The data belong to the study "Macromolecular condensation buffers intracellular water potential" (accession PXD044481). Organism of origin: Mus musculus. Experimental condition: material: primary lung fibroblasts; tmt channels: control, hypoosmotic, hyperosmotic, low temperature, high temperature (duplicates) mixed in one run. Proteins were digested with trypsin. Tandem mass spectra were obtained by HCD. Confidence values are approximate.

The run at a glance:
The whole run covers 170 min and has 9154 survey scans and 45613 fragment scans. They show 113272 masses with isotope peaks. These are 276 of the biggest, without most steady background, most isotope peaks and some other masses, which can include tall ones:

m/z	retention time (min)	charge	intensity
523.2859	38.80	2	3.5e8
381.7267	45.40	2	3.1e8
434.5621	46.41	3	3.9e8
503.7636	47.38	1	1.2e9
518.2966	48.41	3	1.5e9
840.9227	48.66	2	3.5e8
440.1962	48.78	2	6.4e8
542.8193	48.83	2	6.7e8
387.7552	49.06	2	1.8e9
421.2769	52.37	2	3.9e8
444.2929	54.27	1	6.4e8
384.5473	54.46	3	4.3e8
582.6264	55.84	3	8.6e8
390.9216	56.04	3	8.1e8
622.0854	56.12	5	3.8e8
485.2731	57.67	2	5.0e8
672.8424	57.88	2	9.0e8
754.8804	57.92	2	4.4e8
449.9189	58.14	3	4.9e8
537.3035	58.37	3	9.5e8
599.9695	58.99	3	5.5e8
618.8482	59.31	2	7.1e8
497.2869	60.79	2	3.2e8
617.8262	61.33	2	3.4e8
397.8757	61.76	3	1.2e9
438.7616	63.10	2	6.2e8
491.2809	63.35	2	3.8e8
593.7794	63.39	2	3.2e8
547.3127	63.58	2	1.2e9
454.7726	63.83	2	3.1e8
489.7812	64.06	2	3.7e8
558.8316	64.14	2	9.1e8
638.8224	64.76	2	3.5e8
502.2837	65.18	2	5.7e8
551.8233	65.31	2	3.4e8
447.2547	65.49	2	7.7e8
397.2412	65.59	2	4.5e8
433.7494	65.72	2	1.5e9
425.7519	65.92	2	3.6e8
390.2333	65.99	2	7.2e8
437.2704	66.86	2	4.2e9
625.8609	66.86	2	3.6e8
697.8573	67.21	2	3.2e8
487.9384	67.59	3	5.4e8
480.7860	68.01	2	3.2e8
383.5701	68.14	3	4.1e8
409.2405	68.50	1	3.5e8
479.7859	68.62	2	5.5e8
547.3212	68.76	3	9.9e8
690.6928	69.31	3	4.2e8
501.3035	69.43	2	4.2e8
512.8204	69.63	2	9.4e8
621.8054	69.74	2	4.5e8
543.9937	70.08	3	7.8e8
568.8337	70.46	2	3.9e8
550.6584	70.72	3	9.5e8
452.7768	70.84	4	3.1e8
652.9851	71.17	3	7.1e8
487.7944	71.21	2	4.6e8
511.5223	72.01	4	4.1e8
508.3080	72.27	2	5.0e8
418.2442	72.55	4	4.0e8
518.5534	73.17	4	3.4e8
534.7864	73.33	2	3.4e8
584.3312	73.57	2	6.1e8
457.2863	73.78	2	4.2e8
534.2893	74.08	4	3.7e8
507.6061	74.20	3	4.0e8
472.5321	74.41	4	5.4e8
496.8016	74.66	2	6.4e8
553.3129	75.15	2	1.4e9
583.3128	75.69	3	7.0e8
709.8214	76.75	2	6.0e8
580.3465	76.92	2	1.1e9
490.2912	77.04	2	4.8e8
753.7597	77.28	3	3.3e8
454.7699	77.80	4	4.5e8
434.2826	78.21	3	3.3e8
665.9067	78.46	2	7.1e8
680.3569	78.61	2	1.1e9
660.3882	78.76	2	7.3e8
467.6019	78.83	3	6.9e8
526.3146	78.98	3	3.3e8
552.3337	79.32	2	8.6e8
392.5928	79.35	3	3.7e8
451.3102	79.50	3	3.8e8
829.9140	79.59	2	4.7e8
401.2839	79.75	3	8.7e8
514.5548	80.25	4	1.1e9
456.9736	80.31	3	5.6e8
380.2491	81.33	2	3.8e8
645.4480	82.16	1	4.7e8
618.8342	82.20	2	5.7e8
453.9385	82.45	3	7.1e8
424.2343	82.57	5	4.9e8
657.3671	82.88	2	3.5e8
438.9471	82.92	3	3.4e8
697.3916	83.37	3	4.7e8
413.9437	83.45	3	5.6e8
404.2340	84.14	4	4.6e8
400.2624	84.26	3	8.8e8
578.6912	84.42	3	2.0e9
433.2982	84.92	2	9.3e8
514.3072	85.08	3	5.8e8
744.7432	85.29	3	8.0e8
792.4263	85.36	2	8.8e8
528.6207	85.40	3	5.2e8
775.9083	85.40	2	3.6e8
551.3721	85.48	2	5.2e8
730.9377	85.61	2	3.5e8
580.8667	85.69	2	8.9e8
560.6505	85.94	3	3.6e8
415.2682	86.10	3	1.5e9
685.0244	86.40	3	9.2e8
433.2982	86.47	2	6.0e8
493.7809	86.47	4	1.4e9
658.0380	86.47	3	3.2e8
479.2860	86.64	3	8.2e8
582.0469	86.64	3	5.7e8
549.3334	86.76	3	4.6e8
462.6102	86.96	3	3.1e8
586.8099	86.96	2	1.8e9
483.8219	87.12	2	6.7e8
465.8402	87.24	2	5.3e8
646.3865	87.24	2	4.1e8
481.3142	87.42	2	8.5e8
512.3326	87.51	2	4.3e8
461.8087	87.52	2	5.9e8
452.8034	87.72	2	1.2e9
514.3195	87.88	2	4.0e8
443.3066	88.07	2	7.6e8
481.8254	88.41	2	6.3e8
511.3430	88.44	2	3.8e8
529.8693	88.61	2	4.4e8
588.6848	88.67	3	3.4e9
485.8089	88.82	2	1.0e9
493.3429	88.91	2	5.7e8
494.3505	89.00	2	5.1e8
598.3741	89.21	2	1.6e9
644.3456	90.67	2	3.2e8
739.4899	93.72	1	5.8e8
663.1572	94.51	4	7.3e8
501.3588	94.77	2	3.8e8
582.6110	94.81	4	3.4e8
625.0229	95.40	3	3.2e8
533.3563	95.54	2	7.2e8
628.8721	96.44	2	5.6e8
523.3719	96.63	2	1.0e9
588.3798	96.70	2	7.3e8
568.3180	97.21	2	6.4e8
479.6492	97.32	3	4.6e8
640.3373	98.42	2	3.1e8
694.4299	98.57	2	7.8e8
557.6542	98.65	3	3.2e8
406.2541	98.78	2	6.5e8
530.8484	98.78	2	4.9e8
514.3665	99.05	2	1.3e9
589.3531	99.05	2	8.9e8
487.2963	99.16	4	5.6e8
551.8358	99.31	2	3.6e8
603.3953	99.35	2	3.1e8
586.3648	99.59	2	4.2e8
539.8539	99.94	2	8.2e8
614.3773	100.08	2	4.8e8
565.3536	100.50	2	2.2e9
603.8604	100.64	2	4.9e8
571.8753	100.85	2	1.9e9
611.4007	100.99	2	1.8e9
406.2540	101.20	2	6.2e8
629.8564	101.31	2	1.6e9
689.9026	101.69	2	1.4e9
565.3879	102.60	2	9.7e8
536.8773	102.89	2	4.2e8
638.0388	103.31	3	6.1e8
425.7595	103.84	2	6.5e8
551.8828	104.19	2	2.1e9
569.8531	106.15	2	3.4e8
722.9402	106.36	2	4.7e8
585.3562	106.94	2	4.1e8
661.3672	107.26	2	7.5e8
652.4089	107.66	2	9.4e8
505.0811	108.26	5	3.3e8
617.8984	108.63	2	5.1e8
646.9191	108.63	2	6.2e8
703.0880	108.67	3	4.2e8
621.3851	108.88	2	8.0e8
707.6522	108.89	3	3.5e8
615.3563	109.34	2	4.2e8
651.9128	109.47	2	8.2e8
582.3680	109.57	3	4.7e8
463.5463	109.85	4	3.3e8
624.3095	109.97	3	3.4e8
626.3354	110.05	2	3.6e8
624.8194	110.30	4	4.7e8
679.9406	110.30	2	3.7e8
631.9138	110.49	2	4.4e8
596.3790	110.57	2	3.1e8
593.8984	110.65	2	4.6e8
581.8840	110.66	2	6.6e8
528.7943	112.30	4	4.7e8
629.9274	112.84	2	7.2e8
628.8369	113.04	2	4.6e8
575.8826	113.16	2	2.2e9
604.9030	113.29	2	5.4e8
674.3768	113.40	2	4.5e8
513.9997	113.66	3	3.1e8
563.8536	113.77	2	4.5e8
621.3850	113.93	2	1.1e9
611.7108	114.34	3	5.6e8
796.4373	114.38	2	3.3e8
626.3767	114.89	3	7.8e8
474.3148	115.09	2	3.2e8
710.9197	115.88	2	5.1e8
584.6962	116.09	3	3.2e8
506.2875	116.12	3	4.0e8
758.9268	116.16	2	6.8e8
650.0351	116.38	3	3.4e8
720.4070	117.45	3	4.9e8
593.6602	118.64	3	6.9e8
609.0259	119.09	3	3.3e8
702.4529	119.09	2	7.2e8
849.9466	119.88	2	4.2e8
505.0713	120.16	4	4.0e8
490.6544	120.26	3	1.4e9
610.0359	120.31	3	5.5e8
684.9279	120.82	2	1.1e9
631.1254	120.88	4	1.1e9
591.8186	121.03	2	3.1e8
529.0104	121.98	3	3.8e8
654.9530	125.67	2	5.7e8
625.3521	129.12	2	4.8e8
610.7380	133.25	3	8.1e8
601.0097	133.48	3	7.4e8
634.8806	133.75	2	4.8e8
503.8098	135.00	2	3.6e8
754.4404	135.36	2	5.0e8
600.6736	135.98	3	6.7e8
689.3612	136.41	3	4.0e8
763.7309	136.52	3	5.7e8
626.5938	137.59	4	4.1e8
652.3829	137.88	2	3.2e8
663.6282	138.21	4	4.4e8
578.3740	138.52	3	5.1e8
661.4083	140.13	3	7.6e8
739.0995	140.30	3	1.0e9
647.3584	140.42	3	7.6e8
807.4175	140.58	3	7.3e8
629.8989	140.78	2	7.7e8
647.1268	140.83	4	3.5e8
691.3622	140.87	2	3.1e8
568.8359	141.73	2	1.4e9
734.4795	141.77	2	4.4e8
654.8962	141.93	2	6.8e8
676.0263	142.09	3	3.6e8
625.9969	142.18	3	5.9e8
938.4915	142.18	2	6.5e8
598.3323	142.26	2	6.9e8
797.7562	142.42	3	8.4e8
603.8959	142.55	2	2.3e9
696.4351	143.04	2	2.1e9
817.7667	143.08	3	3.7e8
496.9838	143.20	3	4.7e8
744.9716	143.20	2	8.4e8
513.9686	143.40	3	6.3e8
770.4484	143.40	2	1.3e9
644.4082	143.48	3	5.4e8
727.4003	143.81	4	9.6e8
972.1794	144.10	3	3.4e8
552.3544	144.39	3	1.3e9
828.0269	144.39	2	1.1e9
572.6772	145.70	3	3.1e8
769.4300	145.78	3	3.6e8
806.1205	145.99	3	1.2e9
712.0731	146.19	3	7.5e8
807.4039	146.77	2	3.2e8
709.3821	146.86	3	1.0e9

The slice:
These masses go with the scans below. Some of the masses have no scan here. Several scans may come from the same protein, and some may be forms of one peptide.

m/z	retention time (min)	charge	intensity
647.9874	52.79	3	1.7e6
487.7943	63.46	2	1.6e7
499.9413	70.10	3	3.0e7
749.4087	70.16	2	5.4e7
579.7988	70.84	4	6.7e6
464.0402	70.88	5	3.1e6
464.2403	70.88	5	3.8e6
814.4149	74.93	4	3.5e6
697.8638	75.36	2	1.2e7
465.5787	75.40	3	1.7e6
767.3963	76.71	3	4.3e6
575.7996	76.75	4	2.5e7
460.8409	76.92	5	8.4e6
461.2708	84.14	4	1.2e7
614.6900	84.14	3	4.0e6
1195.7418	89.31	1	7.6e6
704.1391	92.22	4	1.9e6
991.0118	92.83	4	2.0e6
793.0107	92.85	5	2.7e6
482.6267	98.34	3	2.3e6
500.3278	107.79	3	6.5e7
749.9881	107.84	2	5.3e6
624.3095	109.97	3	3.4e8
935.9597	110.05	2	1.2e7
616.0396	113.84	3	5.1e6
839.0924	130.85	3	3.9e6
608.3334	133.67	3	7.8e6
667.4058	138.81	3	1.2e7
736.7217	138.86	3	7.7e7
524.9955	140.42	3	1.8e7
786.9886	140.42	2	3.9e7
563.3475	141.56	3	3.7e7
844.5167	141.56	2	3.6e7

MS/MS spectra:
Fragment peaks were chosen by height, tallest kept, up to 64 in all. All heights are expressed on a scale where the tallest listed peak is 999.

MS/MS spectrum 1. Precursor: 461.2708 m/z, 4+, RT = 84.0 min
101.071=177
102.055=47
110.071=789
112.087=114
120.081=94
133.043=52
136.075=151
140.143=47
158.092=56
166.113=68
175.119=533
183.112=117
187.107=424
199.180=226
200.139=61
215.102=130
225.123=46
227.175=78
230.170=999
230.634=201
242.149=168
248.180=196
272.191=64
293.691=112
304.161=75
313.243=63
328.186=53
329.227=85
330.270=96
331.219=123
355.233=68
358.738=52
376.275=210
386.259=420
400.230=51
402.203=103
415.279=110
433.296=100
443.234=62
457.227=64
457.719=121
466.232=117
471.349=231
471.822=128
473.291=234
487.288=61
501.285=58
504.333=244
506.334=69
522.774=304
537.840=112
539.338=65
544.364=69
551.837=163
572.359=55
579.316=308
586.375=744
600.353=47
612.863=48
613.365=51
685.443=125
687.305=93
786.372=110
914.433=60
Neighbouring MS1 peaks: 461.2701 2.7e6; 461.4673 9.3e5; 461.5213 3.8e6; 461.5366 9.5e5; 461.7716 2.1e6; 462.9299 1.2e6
Annotation: y1 = 175.119; y2 = 331.219; y2^2 = 166.113; y3^2 = 230.634; y6^2 = 402.203; y7^2 = 466.232; y8^2 = 522.774; y9^2 = 579.316; b2 = 471.349; b3 = 586.375; b3^2 = 293.691; b4 = 685.443; y1-NH3 = 158.092; y3-NH3 = 443.234; y5-NH3 = 687.305; y6-NH3 = 786.372; y7-NH3 = 914.433; y7-H2O^2 = 457.227; y7-NH3^2 = 457.719; b2-H2O^2 = 227.175; internal DVL = 328.186; internal LLQ = 355.233; internal K[TMT6plex]DV = 572.359; immonium Q = 101.071; immonium E = 102.055; immonium R-NH3 = 112.087; tag ion = 230.170
Top hit: LK[TMT6plex]DVLLQVEDERR (99%)

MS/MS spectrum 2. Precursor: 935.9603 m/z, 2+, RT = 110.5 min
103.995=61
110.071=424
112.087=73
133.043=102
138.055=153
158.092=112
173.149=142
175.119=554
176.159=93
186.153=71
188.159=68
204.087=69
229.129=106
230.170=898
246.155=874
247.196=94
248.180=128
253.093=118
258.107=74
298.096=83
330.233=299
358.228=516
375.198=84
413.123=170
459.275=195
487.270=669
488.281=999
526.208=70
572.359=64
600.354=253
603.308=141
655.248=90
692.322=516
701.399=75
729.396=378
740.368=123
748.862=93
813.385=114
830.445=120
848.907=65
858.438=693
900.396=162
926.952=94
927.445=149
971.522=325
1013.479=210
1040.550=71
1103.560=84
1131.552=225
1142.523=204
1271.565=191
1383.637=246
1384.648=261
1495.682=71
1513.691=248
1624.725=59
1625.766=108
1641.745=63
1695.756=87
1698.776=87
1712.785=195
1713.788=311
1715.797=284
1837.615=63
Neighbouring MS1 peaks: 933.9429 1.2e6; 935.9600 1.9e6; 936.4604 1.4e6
Annotation: y1 = 175.119; y2 = 246.155; y3 = 375.198; y4 = 488.281; y5 = 603.308; y6 = 740.368; y7 = 900.396; y8 = 1013.479; y9 = 1142.523; y10 = 1271.565; y11 = 1384.648; y12 = 1513.691; b1 = 358.228; b2 = 487.270; b3 = 600.354; b4 = 729.396; b5 = 858.438; b6 = 971.522; b7 = 1131.552; b9 = 1383.637; b9^2 = 692.322; b10^2 = 748.862; b11 = 1625.766; b11^2 = 813.385; b12^2 = 848.907; y1-NH3 = 158.092; y2-NH3 = 229.129; y12-H2O = 1495.682; a1 = 330.233; a2 = 459.275; a3 = 572.359; a4 = 701.399; a5 = 830.445; a7 = 1103.560; precursor-H2O^2 = 926.952; precursor-NH3^2 = 927.445; internal HD = 253.093; internal C[Carbamidomethyl]H = 298.096; internal C[Carbamidomethyl]HD = 413.123; internal IC[Carbamidomethyl]HD = 526.208; immonium H = 110.071; immonium R-NH3 = 112.087; immonium C(cam) = 133.043; tag ion = 230.170
Top hit: [TMT6plex]-QELEEIC[Carbamidomethyl]HDLEAR (99%)

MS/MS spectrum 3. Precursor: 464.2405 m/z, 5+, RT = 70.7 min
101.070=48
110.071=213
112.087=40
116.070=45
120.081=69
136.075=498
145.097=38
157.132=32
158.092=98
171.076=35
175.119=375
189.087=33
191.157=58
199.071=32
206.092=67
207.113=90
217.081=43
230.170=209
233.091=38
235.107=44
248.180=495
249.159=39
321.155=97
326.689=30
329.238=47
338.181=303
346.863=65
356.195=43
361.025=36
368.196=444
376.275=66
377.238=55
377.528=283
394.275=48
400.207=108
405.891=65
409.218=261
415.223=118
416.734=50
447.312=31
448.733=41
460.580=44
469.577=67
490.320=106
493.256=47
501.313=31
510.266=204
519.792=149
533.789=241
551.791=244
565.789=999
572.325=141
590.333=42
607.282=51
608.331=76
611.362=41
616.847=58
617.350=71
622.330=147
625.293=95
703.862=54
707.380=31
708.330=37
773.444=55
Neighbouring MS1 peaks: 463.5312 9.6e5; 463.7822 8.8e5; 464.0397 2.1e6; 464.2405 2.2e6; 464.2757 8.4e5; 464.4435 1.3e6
Annotation: y1 = 175.119; y2 = 338.181; y3 = 409.218; y4 = 510.266; y5 = 625.293; b3^2 = 326.689; b4^2 = 400.207; b5^2 = 448.733; b7^2 = 565.789; b7^3 = 377.528; b8^2 = 622.330; b8^3 = 415.223; b9^2 = 703.862; b9^3 = 469.577; b10^3 = 493.256; y1-NH3 = 158.092; y2-NH3 = 321.155; y5-H2O = 607.282; y6-H2O = 708.330; internal TD-CO = 189.087; internal TD-H2O = 199.071; internal YA-CO = 207.113; internal TD = 217.081; internal YA = 235.107; immonium H = 110.071; immonium R-NH3 = 112.087; immonium Y = 136.075; tag ion = 230.170
Top hit: [TMT6plex]-RHEM[Oxidation]PPHIYAITDTAYR as its M+1 isotope (98%)

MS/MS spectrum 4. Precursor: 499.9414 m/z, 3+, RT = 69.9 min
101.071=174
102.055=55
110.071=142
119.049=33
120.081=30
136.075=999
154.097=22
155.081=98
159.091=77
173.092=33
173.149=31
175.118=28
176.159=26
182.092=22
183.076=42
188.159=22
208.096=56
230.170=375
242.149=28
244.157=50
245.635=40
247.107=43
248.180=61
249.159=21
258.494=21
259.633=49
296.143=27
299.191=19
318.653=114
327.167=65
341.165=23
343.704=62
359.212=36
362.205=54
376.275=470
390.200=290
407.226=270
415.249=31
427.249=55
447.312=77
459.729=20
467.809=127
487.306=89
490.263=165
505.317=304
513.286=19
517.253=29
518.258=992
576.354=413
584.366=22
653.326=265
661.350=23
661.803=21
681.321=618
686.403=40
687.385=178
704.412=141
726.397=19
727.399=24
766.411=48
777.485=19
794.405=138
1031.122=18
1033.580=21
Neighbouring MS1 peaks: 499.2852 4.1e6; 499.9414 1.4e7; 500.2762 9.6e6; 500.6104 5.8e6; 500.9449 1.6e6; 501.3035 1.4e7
Annotation: y1 = 376.275; y2 = 505.317; y3 = 576.354; y4 = 704.412; b1 = 390.200; b2 = 518.258; b3 = 681.321; b4 = 794.405; y2-H2O = 487.306; y2-H2O^2 = 244.157; y4-H2O = 686.403; y4-NH3 = 687.385; y4-H2O^2 = 343.704; a1 = 362.205; a2 = 490.263; a3 = 653.326; a4 = 766.411; internal LQ = 242.149; immonium Q = 101.071; immonium E = 102.055; immonium Y = 136.075; tag ion = 230.170
Top hit: [TMT6plex]-C[Carbamidomethyl]QYLQAEK[TMT6plex] (99%)

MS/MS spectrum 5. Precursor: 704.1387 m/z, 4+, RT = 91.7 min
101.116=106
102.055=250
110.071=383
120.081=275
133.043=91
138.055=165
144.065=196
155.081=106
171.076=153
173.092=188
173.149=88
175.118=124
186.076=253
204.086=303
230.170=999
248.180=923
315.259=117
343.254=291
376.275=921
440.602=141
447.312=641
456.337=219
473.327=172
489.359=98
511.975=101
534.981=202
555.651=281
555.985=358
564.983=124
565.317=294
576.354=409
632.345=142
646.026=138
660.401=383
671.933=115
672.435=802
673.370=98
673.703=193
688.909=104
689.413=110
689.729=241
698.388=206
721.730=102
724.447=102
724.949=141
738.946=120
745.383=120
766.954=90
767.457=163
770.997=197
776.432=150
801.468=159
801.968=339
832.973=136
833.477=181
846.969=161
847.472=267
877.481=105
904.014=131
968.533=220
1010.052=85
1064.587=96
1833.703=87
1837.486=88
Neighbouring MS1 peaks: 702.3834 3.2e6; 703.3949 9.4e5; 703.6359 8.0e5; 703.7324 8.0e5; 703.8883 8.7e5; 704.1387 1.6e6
Annotation: y1 = 376.275; y2 = 447.312; y3 = 576.354; y5 = 776.432; y6 = 877.481; b5^2 = 660.401; b5^3 = 440.602; b6^2 = 688.909; b8^2 = 766.954; b9^2 = 846.969; b9^3 = 564.983; b12-NH3^2 = 1010.052; immonium E = 102.055; immonium C(cam) = 133.043; tag ion = 230.170; b9^3 iso1 = 565.317; b6^2 iso1 = 689.413; b8^2 iso1 = 767.457; b9^2 iso1 = 847.472
Top hit: [TMT6plex]-K[TMT6plex]K[TMT6plex]MEDGVGC[Carbamidomethyl]LETAEEAK[TMT6plex] as its M+2 isotope (99%)

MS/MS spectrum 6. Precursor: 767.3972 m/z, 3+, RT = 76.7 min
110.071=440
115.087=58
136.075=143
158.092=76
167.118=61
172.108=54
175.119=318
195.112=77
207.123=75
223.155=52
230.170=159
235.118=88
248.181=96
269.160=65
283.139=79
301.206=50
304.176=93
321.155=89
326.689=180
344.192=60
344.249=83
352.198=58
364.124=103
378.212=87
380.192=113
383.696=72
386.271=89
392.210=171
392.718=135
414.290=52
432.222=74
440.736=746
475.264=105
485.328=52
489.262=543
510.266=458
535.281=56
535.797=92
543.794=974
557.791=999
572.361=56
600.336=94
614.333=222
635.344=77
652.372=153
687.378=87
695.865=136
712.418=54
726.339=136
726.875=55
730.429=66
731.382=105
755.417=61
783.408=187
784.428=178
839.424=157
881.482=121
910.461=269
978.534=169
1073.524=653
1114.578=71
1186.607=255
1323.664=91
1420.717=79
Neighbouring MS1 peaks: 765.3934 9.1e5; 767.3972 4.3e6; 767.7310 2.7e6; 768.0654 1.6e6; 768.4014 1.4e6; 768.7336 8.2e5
Annotation: y1 = 175.119; y4 = 510.266; y6 = 726.339; y7 = 839.424; y8 = 910.461; y9 = 1073.524; y10 = 1186.607; y11 = 1323.664; y12 = 1420.717; b1 = 386.271; b3 = 652.372; b3^2 = 326.689; b4 = 783.408; b4^2 = 392.210; b5^2 = 440.736; b6^2 = 489.262; b7 = 1114.578; b7^2 = 557.791; b8^2 = 614.333; b9^2 = 695.865; b10^2 = 731.382; y1-NH3 = 158.092; y2-NH3 = 321.155; b3-NH3 = 635.344; b4-NH3^2 = 383.696; b5-NH3^2 = 432.222; a4 = 755.417; internal PP-CO = 167.118; internal PP = 195.112; internal PH-CO = 207.123; internal PH = 235.118; immonium H = 110.071; immonium Y = 136.075; tag ion = 230.170
Top hit: [TMT6plex]-RHEMPPHIYAITDTAYR (99%)

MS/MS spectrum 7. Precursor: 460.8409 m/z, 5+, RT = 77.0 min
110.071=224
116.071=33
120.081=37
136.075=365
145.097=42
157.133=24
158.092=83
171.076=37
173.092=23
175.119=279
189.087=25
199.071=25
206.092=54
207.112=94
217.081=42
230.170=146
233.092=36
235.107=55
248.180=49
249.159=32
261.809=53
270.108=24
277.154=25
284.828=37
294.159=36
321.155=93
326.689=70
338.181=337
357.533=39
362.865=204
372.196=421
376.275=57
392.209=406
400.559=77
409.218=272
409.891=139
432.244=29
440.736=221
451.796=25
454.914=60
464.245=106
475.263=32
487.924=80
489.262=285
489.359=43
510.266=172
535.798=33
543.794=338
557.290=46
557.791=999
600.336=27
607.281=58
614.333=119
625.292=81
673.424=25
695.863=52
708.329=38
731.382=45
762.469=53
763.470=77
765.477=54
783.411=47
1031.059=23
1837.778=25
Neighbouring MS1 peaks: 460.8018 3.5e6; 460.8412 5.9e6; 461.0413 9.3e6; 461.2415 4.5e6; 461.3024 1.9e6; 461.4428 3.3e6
Same neutral mass as scan 6, at another charge and at about the same time. Recurring here: scan 6's b5^2, b6^2, b7^2, b8^2, b9^2, b10^2, y1 and y4.
Annotation: y1 = 175.119; y2 = 338.181; y3 = 409.218; y4 = 510.266; y5 = 625.292; b3^2 = 326.689; b4 = 783.411; b4^2 = 392.209; b4^3 = 261.809; b5^2 = 440.736; b5^3 = 294.159; b6^2 = 489.262; b7^2 = 557.791; b7^3 = 372.196; b8^2 = 614.333; b8^3 = 409.891; b9^2 = 695.863; b9^3 = 464.245; b10^2 = 731.382; b10^3 = 487.924; y1-NH3 = 158.092; y2-NH3 = 321.155; y5-H2O = 607.281; y6-H2O = 708.329; internal TA-CO = 145.097; internal TA = 173.092; internal TD-CO = 189.087; internal TD-H2O = 199.071; internal YA-CO = 207.112; internal TD = 217.081; internal YA = 235.107; internal IY-CO = 249.159; internal IY = 277.154; immonium H = 110.071; immonium Y = 136.075; tag ion = 230.170
Top hit: [TMT6plex]-RHEMPPHIYAITDTAYR (99%)

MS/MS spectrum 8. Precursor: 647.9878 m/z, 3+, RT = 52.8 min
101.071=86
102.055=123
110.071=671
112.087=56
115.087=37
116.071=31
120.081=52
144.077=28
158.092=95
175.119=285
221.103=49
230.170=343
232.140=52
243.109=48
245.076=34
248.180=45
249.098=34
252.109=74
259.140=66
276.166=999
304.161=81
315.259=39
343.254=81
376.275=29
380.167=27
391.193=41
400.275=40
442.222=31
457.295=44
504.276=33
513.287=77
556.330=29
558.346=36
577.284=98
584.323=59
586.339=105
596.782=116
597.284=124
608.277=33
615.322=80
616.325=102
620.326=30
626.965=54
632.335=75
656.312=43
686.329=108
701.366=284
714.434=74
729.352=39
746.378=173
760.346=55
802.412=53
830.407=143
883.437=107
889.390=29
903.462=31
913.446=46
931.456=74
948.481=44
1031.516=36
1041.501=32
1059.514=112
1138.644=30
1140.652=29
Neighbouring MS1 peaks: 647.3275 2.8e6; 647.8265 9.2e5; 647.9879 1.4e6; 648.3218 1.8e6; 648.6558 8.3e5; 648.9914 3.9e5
Annotation: y1 = 175.119; y2 = 276.166; y3 = 391.193; y4 = 504.276; y5 = 632.335; y6 = 746.378; y7 = 883.437; y7^2 = 442.222; b1 = 343.254; b2 = 400.275; b3 = 457.295; b4 = 586.339; b5 = 701.366; b6 = 830.407; b7 = 931.456; b8 = 1059.514; y1-NH3 = 158.092; y2-NH3 = 259.140; y6-NH3 = 729.352; b7-H2O = 913.446; b8-H2O = 1041.501; a1 = 315.259; a4 = 558.346; a6 = 802.412; a7 = 903.462; a8 = 1031.516; internal NQ = 243.109; internal ED = 245.076; internal HN = 252.109; internal QHN = 380.167; immonium Q = 101.071; immonium E = 102.055; immonium H = 110.071; immonium R-NH3 = 112.087; tag ion = 230.170
Top hit: [TMT6plex]-LGGEDETQHNQLDTR (99%)

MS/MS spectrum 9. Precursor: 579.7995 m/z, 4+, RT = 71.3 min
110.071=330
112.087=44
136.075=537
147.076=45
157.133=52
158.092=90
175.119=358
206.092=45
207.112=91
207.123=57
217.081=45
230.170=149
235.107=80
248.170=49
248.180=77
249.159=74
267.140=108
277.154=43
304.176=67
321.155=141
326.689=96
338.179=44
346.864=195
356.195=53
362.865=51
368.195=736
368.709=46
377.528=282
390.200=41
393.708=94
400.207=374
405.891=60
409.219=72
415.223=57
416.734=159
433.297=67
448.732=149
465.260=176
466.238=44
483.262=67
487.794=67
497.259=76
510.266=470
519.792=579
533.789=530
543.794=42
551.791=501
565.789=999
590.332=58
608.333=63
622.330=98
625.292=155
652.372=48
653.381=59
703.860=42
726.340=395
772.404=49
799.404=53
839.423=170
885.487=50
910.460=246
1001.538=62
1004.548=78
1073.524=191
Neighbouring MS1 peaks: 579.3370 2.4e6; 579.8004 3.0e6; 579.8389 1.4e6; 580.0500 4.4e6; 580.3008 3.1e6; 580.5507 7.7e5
Against scan 6, the neutral mass is about 16.00 Da heavier. The peaks in common include scan 6's b3, b3^2, y1, y4, y6, y7, y8 and y9. Moved by the same mass, divided by the ion's charge: scan 6's b4 to 799.404, b4^2 to 400.207, b5^2 to 448.732, b6^2 to 497.259, b7^2 to 565.789.
Annotation: y1 = 175.119; y2 = 338.179; y3 = 409.219; y4 = 510.266; y5 = 625.292; y6 = 726.340; y7 = 839.423; y8 = 910.460; y9 = 1073.524; b3 = 652.372; b3^2 = 326.689; b4 = 799.404; b4^2 = 400.207; b4^3 = 267.140; b5^2 = 448.732; b6^2 = 497.259; b7^2 = 565.789; b7^3 = 377.528; b8^2 = 622.330; b8^3 = 415.223; b9^2 = 703.860; y1-NH3 = 158.092; y2-NH3 = 321.155; internal YA-CO = 207.112; internal TD = 217.081; internal YA = 235.107; internal IY-CO = 249.159; internal IY = 277.154; immonium H = 110.071; immonium R-NH3 = 112.087; immonium Y = 136.075; tag ion = 230.170
Top hit: [TMT6plex]-RHEM[Oxidation]PPHIYAITDTAYR (99%)

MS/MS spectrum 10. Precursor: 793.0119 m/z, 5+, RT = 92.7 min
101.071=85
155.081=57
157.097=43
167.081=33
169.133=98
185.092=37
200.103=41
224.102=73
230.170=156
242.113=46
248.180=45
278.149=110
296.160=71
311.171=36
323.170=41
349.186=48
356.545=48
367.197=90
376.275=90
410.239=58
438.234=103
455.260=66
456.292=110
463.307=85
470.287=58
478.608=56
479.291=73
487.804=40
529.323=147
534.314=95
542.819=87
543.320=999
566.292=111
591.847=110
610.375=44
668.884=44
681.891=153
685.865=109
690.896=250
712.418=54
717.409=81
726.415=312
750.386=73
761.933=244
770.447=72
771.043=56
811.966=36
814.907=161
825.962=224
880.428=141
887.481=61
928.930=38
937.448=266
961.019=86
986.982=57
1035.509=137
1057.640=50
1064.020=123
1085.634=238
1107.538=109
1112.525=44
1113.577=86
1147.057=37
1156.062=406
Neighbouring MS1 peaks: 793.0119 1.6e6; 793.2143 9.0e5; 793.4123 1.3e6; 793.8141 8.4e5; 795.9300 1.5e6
Annotation: y1 = 376.275; y2 = 463.307; y3 = 610.375; y6 = 887.481; y8 = 1113.577; y10^2 = 685.865; y11^2 = 750.386; y12^2 = 814.907; y13^2 = 880.428; y14^2 = 937.448; y15^2 = 986.982; y16^2 = 1035.509; y17^2 = 1064.020; y18^2 = 1107.538; y19^2 = 1156.062; y19^3 = 771.043; b5^2 = 479.291; b6 = 1085.634; b6^2 = 543.320; b7^2 = 591.847; b9^2 = 690.896; b10^2 = 726.415; b11^2 = 761.933; b12^2 = 825.962; y14-NH3^2 = 928.930; y19-H2O^2 = 1147.057; b5-H2O^2 = 470.287; b6-H2O^2 = 534.314; b9-H2O^2 = 681.891; b10-H2O^2 = 717.409; a6 = 1057.640; internal GP = 155.081; internal PS-CO = 157.097; internal PS-H2O = 167.081; internal PS = 185.092; internal AQ = 200.103; internal GPS-H2O = 224.102; internal GPS = 242.113; internal PPT-H2O = 278.149; internal PPT = 296.160; internal PVN = 311.171; internal QPP = 323.170; internal PPTA = 367.197; internal PPTAA = 438.234; internal PPTAAQ = 566.292; immonium Q = 101.071; tag ion = 230.170
Top hit: [TMT6plex]-EK[TMT6plex]GPSQPPTAAQPSGPVNMEETRPEGGYFSK[TMT6plex] (99%)

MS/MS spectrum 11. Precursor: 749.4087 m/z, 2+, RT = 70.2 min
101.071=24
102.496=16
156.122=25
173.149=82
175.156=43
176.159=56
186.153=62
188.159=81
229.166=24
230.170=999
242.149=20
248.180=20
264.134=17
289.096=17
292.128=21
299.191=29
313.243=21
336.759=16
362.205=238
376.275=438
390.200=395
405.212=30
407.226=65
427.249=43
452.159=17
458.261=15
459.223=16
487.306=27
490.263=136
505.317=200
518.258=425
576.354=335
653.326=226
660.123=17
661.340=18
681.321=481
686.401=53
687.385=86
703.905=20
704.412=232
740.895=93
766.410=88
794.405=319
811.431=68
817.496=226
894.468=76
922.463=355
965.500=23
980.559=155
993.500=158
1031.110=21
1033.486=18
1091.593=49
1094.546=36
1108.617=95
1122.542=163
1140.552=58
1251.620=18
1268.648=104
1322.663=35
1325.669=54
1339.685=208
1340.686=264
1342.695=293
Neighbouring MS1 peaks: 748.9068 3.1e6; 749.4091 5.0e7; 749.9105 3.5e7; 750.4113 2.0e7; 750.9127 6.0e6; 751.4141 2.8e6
The same neutral mass as scan 4, at another charge and at about the same time. The peaks in common include that scan's b1, b2, b3, b4, y1, y2, y3 and y4.
Annotation: y1 = 376.275; y2 = 505.317; y3 = 576.354; y4 = 704.412; y5 = 817.496; y6 = 980.559; y7 = 1108.617; b1 = 390.200; b2 = 518.258; b3 = 681.321; b4 = 794.405; b5 = 922.463; b6 = 993.500; b7 = 1122.542; y2-H2O = 487.306; y4-H2O = 686.401; y4-NH3 = 687.385; y7-NH3 = 1091.593; a1 = 362.205; a2 = 490.263; a3 = 653.326; a4 = 766.410; a5 = 894.468; a6 = 965.500; a7 = 1094.546; precursor-NH3^2 = 740.895; internal LQ = 242.149; internal QY-CO = 264.134; internal QY = 292.128; internal QYL = 405.212; immonium Q = 101.071; tag ion = 230.170
Top hit: [TMT6plex]-C[Carbamidomethyl]QYLQAEK[TMT6plex] (99%)

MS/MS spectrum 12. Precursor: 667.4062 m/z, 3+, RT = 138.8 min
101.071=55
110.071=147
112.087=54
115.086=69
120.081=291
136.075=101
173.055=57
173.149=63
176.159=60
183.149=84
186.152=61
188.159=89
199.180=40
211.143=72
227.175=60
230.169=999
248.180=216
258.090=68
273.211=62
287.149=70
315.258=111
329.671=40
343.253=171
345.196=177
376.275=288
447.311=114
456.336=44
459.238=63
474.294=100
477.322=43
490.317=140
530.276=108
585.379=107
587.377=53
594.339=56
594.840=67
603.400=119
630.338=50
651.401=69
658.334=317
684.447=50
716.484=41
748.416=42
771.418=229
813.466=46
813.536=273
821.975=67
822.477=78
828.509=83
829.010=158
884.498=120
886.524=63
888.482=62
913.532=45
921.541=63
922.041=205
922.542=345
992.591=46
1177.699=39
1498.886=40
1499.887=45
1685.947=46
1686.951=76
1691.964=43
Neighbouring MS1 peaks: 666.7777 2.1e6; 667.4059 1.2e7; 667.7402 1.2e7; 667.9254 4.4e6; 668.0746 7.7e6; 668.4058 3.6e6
Annotation: y1 = 376.275; y2 = 490.317; y3 = 603.400; y4 = 716.484; y5 = 813.536; y13^2 = 828.509; b1 = 345.196; b3 = 459.238; b4 = 530.276; b5 = 658.334; b6 = 771.418; b7 = 884.498; b9^2 = 594.339; a5 = 630.338; immonium Q = 101.071; immonium R-NH3 = 112.087; immonium F = 120.081; tag ion = 230.169; b9^2 iso1 = 594.840; y13^2 iso1 = 829.010
Top hit: [TMT6plex]-DGGAQLLFRPLLNK[TMT6plex] (99%)
Another precursor seems to contribute: [TMT6plex]-ILEVFQK[TMT6plex] (2+, m/z 667.92): b2 = 456.336; b3 = 585.379; y3 = 651.401; b4 = 684.447; y6 = 992.591

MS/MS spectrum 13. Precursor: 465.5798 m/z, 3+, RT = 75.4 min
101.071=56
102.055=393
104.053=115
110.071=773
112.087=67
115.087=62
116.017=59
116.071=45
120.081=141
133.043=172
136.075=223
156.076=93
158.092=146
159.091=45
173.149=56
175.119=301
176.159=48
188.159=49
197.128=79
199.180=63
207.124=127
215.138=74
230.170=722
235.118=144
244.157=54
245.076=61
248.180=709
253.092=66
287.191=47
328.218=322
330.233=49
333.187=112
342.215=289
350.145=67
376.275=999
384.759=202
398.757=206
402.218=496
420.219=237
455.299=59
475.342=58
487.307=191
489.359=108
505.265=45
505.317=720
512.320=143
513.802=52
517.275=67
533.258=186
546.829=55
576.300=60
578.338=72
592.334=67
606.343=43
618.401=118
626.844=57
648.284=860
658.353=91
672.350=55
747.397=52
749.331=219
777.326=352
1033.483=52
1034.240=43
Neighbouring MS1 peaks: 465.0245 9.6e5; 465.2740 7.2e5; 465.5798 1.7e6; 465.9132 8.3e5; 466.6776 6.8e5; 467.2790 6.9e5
Annotation: y1 = 376.275; y2 = 505.317; y3 = 618.401; b1 = 287.191; b2 = 402.218; b3 = 533.258; b4 = 648.284; b5 = 777.326; y2-H2O = 487.307; y2-H2O^2 = 244.157; a3 = 505.265; a5 = 749.331; immonium E = 102.055; immonium M = 104.053; tag ion = 230.170
Top hit: [TMT6plex]-GDMDELEK[TMT6plex] (99%)

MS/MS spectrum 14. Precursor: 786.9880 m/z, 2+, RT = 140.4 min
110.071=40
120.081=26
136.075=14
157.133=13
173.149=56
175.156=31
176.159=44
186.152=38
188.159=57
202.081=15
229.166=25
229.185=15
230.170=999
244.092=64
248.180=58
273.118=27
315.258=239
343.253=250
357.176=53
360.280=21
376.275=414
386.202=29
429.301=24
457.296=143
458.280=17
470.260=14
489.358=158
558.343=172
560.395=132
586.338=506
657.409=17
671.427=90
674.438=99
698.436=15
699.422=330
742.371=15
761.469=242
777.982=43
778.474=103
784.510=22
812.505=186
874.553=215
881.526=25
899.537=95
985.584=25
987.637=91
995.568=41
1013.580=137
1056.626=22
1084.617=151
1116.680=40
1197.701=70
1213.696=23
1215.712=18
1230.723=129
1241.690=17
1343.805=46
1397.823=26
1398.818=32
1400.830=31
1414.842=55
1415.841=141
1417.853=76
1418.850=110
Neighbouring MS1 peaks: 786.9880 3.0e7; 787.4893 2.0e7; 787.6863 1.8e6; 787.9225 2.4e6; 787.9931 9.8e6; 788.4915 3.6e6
Annotation: y1 = 376.275; y2 = 489.358; y3 = 560.395; y4 = 674.438; y5 = 761.469; y6 = 874.553; y7 = 987.637; y8 = 1116.680; y9 = 1230.723; b1 = 343.253; b2 = 457.296; b3 = 586.338; b4 = 699.422; b5 = 812.505; b6 = 899.537; b7 = 1013.580; b8 = 1084.617; b9 = 1197.701; y4-NH3 = 657.409; y9-NH3 = 1213.696; b6-H2O = 881.526; b7-H2O = 995.568; a1 = 315.258; a2 = 429.301; a3 = 558.343; a4 = 671.427; a5 = 784.510; a7 = 985.584; a8 = 1056.626; precursor-H2O^2 = 777.982; precursor-NH3^2 = 778.474; internal SN = 202.081; internal NE = 244.092; internal SNA = 273.118; internal NEI = 357.176; internal LSNA = 386.202; internal NEIL = 470.260; tag ion = 230.170
Top hit: [TMT6plex]-INEILSNALK[TMT6plex] (99%)

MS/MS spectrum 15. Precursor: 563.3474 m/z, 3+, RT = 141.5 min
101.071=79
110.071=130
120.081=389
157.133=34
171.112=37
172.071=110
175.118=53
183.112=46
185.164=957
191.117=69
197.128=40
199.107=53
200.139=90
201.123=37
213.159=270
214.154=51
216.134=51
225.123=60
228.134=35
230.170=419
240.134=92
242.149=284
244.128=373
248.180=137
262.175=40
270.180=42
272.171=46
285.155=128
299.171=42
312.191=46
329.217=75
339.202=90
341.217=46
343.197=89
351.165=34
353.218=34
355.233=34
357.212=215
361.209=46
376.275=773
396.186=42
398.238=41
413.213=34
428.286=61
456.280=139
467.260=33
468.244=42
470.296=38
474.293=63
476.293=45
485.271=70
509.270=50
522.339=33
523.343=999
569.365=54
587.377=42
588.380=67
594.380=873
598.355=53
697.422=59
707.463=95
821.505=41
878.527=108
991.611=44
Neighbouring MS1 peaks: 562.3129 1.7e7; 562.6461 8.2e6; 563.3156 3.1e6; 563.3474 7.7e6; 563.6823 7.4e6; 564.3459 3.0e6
Annotation: y1 = 376.275; y2 = 523.343; y2^2 = 262.175; y3 = 594.380; y4 = 707.463; y5 = 821.505; y6 = 878.527; y7 = 991.611; b2 = 213.159; b4 = 357.212; b5 = 456.280; b6 = 569.365; b7 = 697.422; b4-H2O = 339.202; a2 = 185.164; a4 = 329.217; a5 = 428.286; internal LG = 171.112; internal GN = 172.071; internal IS-H2O = 183.112; internal NI-CO = 200.139; internal IS = 201.123; internal LQ-CO = 214.154; internal NI = 228.134; internal LQ = 242.149; internal SGV = 244.128; internal GVL = 270.180; internal LGN = 285.155; internal QLG = 299.171; internal VLQ = 341.217; internal LQL = 355.233; internal GVLQ = 398.238; internal QLGN = 413.213; immonium Q = 101.071; immonium F = 120.081; tag ion = 230.170
Top hit: VISGVLQLGNIAFK[TMT6plex] (99%)

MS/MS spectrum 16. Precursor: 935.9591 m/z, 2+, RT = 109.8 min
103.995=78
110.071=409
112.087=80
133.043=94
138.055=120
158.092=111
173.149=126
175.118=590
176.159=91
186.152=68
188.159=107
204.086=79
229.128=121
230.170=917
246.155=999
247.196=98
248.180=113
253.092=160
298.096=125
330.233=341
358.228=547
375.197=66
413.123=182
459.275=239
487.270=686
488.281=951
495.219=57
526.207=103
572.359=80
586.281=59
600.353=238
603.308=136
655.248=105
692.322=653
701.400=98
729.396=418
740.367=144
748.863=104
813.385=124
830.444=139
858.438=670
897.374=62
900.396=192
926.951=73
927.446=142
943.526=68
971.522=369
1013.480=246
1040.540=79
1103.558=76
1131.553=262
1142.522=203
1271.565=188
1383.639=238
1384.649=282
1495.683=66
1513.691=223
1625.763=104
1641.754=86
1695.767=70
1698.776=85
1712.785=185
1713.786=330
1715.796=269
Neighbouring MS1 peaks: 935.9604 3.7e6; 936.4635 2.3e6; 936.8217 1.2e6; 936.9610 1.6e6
Same precursor as scan 2. The peaks in common include that scan's y5, y6, y7, y8, y9, y10, y11 and y12.
Annotation: y1 = 175.118; y2 = 246.155; y3 = 375.197; y4 = 488.281; y5 = 603.308; y6 = 740.367; y7 = 900.396; y8 = 1013.480; y9 = 1142.522; y10 = 1271.565; y11 = 1384.649; y12 = 1513.691; b1 = 358.228; b2 = 487.270; b3 = 600.353; b4 = 729.396; b5 = 858.438; b6 = 971.522; b7 = 1131.553; b9 = 1383.639; b9^2 = 692.322; b10^2 = 748.863; b11 = 1625.763; b11^2 = 813.385; y1-NH3 = 158.092; y2-NH3 = 229.128; y5-NH3 = 586.281; y12-H2O = 1495.683; a1 = 330.233; a2 = 459.275; a3 = 572.359; a4 = 701.400; a5 = 830.444; a6 = 943.526; a7 = 1103.558; precursor-H2O^2 = 926.951; precursor-NH3^2 = 927.446; internal HD = 253.092; internal C[Carbamidomethyl]H = 298.096; internal C[Carbamidomethyl]HD = 413.123; internal HDLE = 495.219; internal IC[Carbamidomethyl]HD = 526.207; immonium H = 110.071; immonium R-NH3 = 112.087; immonium C(cam) = 133.043; tag ion = 230.170
Top hit: [TMT6plex]-QELEEIC[Carbamidomethyl]HDLEAR (99%)

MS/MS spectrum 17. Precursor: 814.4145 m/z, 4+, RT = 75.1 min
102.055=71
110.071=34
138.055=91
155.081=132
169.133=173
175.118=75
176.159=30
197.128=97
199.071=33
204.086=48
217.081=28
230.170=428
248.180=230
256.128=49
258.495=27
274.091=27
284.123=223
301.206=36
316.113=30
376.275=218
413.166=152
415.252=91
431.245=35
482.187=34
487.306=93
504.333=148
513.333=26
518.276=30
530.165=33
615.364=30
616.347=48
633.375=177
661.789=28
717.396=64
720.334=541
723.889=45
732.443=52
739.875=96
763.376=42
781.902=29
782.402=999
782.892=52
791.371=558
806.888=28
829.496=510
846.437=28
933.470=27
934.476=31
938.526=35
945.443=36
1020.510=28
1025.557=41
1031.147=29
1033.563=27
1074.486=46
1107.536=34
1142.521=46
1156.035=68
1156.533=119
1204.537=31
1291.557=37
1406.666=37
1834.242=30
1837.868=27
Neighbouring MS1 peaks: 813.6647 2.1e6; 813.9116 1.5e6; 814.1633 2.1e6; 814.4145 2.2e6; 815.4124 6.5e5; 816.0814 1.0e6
Annotation: y1 = 376.275; y2 = 504.333; y3 = 633.375; y4 = 732.443; y5 = 829.496; y5^2 = 415.252; b2 = 431.245; b3 = 518.276; b5 = 720.334; b6 = 791.371; b8 = 945.443; b9 = 1074.486; y2-NH3 = 487.306; y3-H2O = 615.364; y3-NH3 = 616.347; a6 = 763.376; internal DAP = 284.123; internal GEE = 316.113; internal PGEE = 413.166; internal ETEK[TMT6plex] = 717.396; immonium E = 102.055; tag ion = 230.170
Top hit: [TMT6plex]-SNSSDAPGEESSSETEK[TMT6plex]EIPVEQK[TMT6plex] as its M+3 isotope (90%)

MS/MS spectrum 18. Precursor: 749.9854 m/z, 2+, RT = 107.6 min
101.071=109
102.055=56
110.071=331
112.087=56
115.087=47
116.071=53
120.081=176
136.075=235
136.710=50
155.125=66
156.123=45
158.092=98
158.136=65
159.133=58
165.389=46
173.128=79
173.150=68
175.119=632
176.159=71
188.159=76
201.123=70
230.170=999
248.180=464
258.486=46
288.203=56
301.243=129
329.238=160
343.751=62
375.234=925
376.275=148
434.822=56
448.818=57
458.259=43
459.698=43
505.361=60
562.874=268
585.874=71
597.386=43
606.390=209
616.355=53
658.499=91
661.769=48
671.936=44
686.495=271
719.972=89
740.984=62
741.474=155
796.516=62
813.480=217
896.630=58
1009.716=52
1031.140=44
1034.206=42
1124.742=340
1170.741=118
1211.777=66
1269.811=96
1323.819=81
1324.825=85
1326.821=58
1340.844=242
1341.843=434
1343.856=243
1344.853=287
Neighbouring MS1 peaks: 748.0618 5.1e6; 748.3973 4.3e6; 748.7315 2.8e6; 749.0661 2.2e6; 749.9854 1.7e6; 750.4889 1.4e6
Annotation: y1 = 175.119; y2 = 288.203; y3 = 375.234; y7 = 813.480; y8 = 1170.741; y8^2 = 585.874; b1 = 329.238; b2 = 686.495; b4 = 896.630; b4^2 = 448.818; b5 = 1009.716; b5^2 = 505.361; b6 = 1124.742; b6^2 = 562.874; b7 = 1211.777; b7^2 = 606.390; y1-NH3 = 158.092; b7-H2O^2 = 597.386; a1 = 301.243; a2 = 658.499; precursor-H2O^2 = 740.984; precursor-NH3^2 = 741.474; internal SI-CO = 173.128; internal SI = 201.123; immonium R-NH3 = 112.087; tag ion = 230.170
Top hit: [TMT6plex]-VK[TMT6plex]PLLN[Deamidated]SIR (99%)

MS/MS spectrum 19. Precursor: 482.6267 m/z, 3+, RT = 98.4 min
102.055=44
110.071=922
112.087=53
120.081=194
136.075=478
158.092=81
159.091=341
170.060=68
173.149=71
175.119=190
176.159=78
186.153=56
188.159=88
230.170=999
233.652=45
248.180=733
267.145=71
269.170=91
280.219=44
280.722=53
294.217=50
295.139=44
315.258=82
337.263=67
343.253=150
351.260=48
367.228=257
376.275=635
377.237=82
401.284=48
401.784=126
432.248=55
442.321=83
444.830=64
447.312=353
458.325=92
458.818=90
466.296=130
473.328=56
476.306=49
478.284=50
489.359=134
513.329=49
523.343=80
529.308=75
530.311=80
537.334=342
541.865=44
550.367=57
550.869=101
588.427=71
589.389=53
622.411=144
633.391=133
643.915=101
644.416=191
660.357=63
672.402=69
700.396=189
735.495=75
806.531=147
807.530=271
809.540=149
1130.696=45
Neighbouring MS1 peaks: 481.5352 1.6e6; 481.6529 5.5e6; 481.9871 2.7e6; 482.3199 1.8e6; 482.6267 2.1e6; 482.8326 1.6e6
Annotation: y1 = 376.275; y2 = 447.312; y3 = 633.391; b1 = 367.228; b2 = 466.296; b2^2 = 233.652; b3 = 537.334; b3^2 = 269.170; b4 = 700.396; a4 = 672.402; immonium H = 110.071; immonium Y = 136.075; immonium W = 159.091; tag ion = 230.170
Top hit: [TMT6plex]-HVAYLWAK[TMT6plex] (99%)

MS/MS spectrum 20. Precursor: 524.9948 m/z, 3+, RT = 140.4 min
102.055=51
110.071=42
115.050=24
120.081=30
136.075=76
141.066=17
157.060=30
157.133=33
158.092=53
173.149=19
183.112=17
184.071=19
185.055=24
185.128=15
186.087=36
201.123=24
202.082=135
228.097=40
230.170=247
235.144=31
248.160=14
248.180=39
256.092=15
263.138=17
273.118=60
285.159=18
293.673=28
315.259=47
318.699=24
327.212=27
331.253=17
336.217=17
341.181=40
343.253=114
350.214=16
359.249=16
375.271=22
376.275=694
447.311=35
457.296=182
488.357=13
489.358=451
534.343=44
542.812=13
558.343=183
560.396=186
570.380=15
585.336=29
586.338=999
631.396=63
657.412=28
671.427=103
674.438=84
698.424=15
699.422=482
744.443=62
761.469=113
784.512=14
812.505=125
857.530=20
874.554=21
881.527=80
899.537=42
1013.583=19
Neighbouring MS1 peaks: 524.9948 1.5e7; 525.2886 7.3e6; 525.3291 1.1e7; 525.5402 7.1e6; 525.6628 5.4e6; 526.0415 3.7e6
Same neutral mass as scan 14, in a different charge state and at about the same time. The peaks in common include scan 14's b6, b7, y1, y2, y3, y4, y5 and y6.
Annotation: y1 = 376.275; y2 = 489.358; y3 = 560.396; y4 = 674.438; y5 = 761.469; y6 = 874.554; b1 = 343.253; b2 = 457.296; b3 = 586.338; b4 = 699.422; b5 = 812.505; b6 = 899.537; b7 = 1013.583; y1-NH3 = 359.249; y4-NH3 = 657.412; y5-NH3 = 744.443; y6-NH3 = 857.530; b6-H2O = 881.527; a1 = 315.259; a3 = 558.343; a4 = 671.427; a5 = 784.512; internal AL-CO = 157.133; internal NA-CO = 158.092; internal LS-H2O = 183.112; internal SN-H2O = 184.071; internal AL = 185.128; internal NA = 186.087; internal LS = 201.123; internal SN = 202.082; internal SNA = 273.118; immonium E = 102.055; tag ion = 230.170
Top hit: [TMT6plex]-INEILSNALK[TMT6plex] (99%)

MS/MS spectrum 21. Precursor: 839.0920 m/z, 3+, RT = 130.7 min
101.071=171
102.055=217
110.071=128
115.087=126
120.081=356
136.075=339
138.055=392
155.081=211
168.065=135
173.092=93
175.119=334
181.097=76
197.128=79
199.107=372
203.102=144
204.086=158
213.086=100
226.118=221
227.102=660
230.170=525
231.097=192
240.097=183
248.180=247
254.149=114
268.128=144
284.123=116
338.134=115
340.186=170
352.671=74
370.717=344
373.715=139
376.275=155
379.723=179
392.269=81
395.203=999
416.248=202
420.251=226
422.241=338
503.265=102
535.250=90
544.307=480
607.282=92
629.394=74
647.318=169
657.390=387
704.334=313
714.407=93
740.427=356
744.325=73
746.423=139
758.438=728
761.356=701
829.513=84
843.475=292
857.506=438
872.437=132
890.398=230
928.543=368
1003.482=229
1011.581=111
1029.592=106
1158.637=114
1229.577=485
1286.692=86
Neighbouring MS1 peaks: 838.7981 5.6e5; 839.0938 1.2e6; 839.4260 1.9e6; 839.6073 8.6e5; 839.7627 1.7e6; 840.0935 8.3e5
Annotation: y1 = 175.119; y3 = 395.203; y5 = 607.282; y6 = 704.334; y6^2 = 352.671; y7 = 761.356; y8 = 890.398; y9 = 1003.482; y11 = 1229.577; b1 = 416.248; b2 = 544.307; b3 = 657.390; b4 = 758.438; b5 = 857.506; b6 = 928.543; b7 = 1029.592; b8 = 1158.637; b9 = 1286.692; y7-NH3 = 744.325; b4-H2O = 740.427; b7-H2O = 1011.581; a3 = 629.394; a5 = 829.513; internal GP = 155.081; internal AT = 173.092; internal PE-CO = 199.107; internal TE-CO = 203.102; internal PD = 213.086; internal QP = 226.118; internal PE = 227.102; internal TE = 231.097; internal EGP = 284.123; internal PEL = 340.186; immonium Q = 101.071; immonium E = 102.055; immonium Y = 136.075; tag ion = 230.170
Top hit: [TMT6plex]-WQLTVATEQPELEGPPDGYR (99%)

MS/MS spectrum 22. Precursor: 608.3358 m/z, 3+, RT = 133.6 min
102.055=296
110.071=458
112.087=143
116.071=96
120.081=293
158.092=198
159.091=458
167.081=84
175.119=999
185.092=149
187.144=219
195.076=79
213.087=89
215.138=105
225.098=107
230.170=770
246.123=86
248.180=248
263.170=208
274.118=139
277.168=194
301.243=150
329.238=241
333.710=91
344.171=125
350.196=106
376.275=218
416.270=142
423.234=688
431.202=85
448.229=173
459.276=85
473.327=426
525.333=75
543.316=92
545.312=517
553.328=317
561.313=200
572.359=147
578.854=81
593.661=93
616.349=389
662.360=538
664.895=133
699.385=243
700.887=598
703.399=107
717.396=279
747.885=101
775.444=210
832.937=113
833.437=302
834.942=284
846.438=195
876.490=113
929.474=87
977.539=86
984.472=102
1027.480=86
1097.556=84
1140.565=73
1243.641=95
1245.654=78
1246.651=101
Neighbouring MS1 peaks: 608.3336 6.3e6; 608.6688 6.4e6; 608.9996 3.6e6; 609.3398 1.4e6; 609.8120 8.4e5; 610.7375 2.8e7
Annotation: y1 = 175.119; y3 = 423.234; y13^2 = 747.885; b1 = 329.238; b2 = 416.270; b3 = 553.328; b3^2 = 277.168; b4^2 = 333.710; b11^2 = 700.887; y1-NH3 = 158.092; y9-NH3 = 1027.480; y10-NH3 = 1140.565; a1 = 301.243; a3 = 525.333; immonium H = 110.071; immonium R-NH3 = 112.087; immonium F = 120.081; tag ion = 230.170
Top hit: [TMT6plex]-VSHLLGINVTDFTR + a sodium ion in place of a proton (+21.982 Da) (site open) (40%)

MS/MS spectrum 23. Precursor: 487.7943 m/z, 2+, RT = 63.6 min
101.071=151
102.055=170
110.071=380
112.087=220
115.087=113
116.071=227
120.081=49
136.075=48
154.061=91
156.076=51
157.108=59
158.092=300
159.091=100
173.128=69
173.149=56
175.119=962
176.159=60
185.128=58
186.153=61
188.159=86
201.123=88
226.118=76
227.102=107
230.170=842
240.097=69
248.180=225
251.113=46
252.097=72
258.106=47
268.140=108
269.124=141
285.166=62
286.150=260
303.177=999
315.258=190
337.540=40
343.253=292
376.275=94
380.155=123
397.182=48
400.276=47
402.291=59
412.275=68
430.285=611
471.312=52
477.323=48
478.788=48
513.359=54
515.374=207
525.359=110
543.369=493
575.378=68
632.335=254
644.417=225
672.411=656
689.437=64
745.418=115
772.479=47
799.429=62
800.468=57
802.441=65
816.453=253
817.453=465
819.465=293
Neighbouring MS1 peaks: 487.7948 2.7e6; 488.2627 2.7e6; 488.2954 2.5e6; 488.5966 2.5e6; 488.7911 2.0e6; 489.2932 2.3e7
Annotation: y1 = 175.119; y3 = 303.177; y6 = 632.335; b1 = 343.253; b2 = 430.285; b3 = 543.369; b4 = 672.411; b6 = 800.468; y1-H2O = 157.108; y1-NH3 = 158.092; y3-H2O = 285.166; y3-NH3 = 286.150; b2-H2O = 412.275; b3-H2O = 525.359; a1 = 315.258; a2 = 402.291; a3 = 515.374; a4 = 644.417; a6 = 772.479; precursor-H2O^2 = 478.788; internal SL-CO = 173.128; internal SL = 201.123; internal EGA-H2O = 240.097; internal EGA = 258.106; immonium E = 102.055; immonium R-NH3 = 112.087; tag ion = 230.170
Top hit: [TMT6plex]-LSLEGAR (95%)

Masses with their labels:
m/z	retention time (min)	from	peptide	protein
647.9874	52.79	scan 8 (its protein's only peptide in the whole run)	[TMT6plex]-LGGEDETQHNQLDTR	Adam22 (rests on one peptide)
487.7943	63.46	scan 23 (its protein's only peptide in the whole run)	[TMT6plex]-LSLEGAR	Uncharacterized protein C6orf132 homolog (Q91Z58) (rests on one peptide)
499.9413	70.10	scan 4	[TMT6plex]-C[Carbamidomethyl]QYLQAEK[TMT6plex]	Myh9
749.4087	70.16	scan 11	[TMT6plex]-C[Carbamidomethyl]QYLQAEK[TMT6plex]	Myh9
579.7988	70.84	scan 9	[TMT6plex]-RHEM[Oxidation]PPHIYAITDTAYR	Myh9
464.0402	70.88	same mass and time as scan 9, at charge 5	[TMT6plex]-RHEM[Oxidation]PPHIYAITDTAYR	Myh9
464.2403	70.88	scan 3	[TMT6plex]-RHEM[Oxidation]PPHIYAITDTAYR as its M+1 isotope	Myh9
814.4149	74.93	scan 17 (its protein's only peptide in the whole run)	[TMT6plex]-SNSSDAPGEESSSETEK[TMT6plex]EIPVEQK[TMT6plex] as its M+3 isotope	Ddx21 (rests on one peptide)
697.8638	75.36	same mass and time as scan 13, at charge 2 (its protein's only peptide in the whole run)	[TMT6plex]-GDMDELEK[TMT6plex]	Smc1a (rests on one peptide)
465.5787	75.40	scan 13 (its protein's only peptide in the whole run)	[TMT6plex]-GDMDELEK[TMT6plex]	Smc1a (rests on one peptide)
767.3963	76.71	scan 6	[TMT6plex]-RHEMPPHIYAITDTAYR	Myh9
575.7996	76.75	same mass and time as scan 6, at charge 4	[TMT6plex]-RHEMPPHIYAITDTAYR	Myh9
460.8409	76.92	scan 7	[TMT6plex]-RHEMPPHIYAITDTAYR	Myh9
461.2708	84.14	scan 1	LK[TMT6plex]DVLLQVEDERR	Myh9
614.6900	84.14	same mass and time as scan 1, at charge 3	LK[TMT6plex]DVLLQVEDERR	Myh9
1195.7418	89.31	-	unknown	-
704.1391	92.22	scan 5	[TMT6plex]-K[TMT6plex]K[TMT6plex]MEDGVGC[Carbamidomethyl]LETAEEAK[TMT6plex] as its M+2 isotope	Myh9
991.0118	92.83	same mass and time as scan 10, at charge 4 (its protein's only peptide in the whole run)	[TMT6plex]-EK[TMT6plex]GPSQPPTAAQPSGPVNMEETRPEGGYFSK[TMT6plex]	Pakap (rests on one peptide)
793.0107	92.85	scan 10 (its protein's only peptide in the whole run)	[TMT6plex]-EK[TMT6plex]GPSQPPTAAQPSGPVNMEETRPEGGYFSK[TMT6plex]	Pakap (rests on one peptide)
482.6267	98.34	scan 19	[TMT6plex]-HVAYLWAK[TMT6plex]	Ift172
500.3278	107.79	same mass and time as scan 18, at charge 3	[TMT6plex]-VK[TMT6plex]PLLN[Deamidated]SIR	Myh9
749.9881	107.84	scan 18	[TMT6plex]-VK[TMT6plex]PLLN[Deamidated]SIR	Myh9
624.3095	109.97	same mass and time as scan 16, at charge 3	[TMT6plex]-QELEEIC[Carbamidomethyl]HDLEAR	Myh9
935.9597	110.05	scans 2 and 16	[TMT6plex]-QELEEIC[Carbamidomethyl]HDLEAR	Myh9
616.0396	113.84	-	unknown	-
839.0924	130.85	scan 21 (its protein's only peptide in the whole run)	[TMT6plex]-WQLTVATEQPELEGPPDGYR	Ddx21 (rests on one peptide)
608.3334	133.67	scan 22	[TMT6plex]-VSHLLGINVTDFTR, carrying a sodium ion in place of a proton (+21.982 Da) at an undetermined site (only a guess)	Myh9, if the peptide is right
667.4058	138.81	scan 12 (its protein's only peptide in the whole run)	[TMT6plex]-DGGAQLLFRPLLNK[TMT6plex]	Ano10 (rests on one peptide)
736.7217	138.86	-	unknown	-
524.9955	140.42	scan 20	[TMT6plex]-INEILSNALK[TMT6plex]	Hnrnpm
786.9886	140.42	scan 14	[TMT6plex]-INEILSNALK[TMT6plex]	Hnrnpm
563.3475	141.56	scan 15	VISGVLQLGNIAFK[TMT6plex]	Myh9
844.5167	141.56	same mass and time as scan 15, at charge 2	VISGVLQLGNIAFK[TMT6plex]	Myh9

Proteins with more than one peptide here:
- Scans 1, 2, 3, 4, 5, 6, 7, 9, 11, 15, 16 and 18: 7 peptides of Myosin-9 (Myh9, Q8VDD5). These scans cover residues 143-159, 342-355, 834-842, 911-923, 931-938, 1371-1387 and 1844-1856 of its 1960 residues. Scan 22 may belong here too.
- Scans 17 and 21: 2 peptides of Nucleolar RNA helicase 2 (Ddx21, Q9JIK5). These scans cover residues 233-256 and 775-794 of its 851 residues.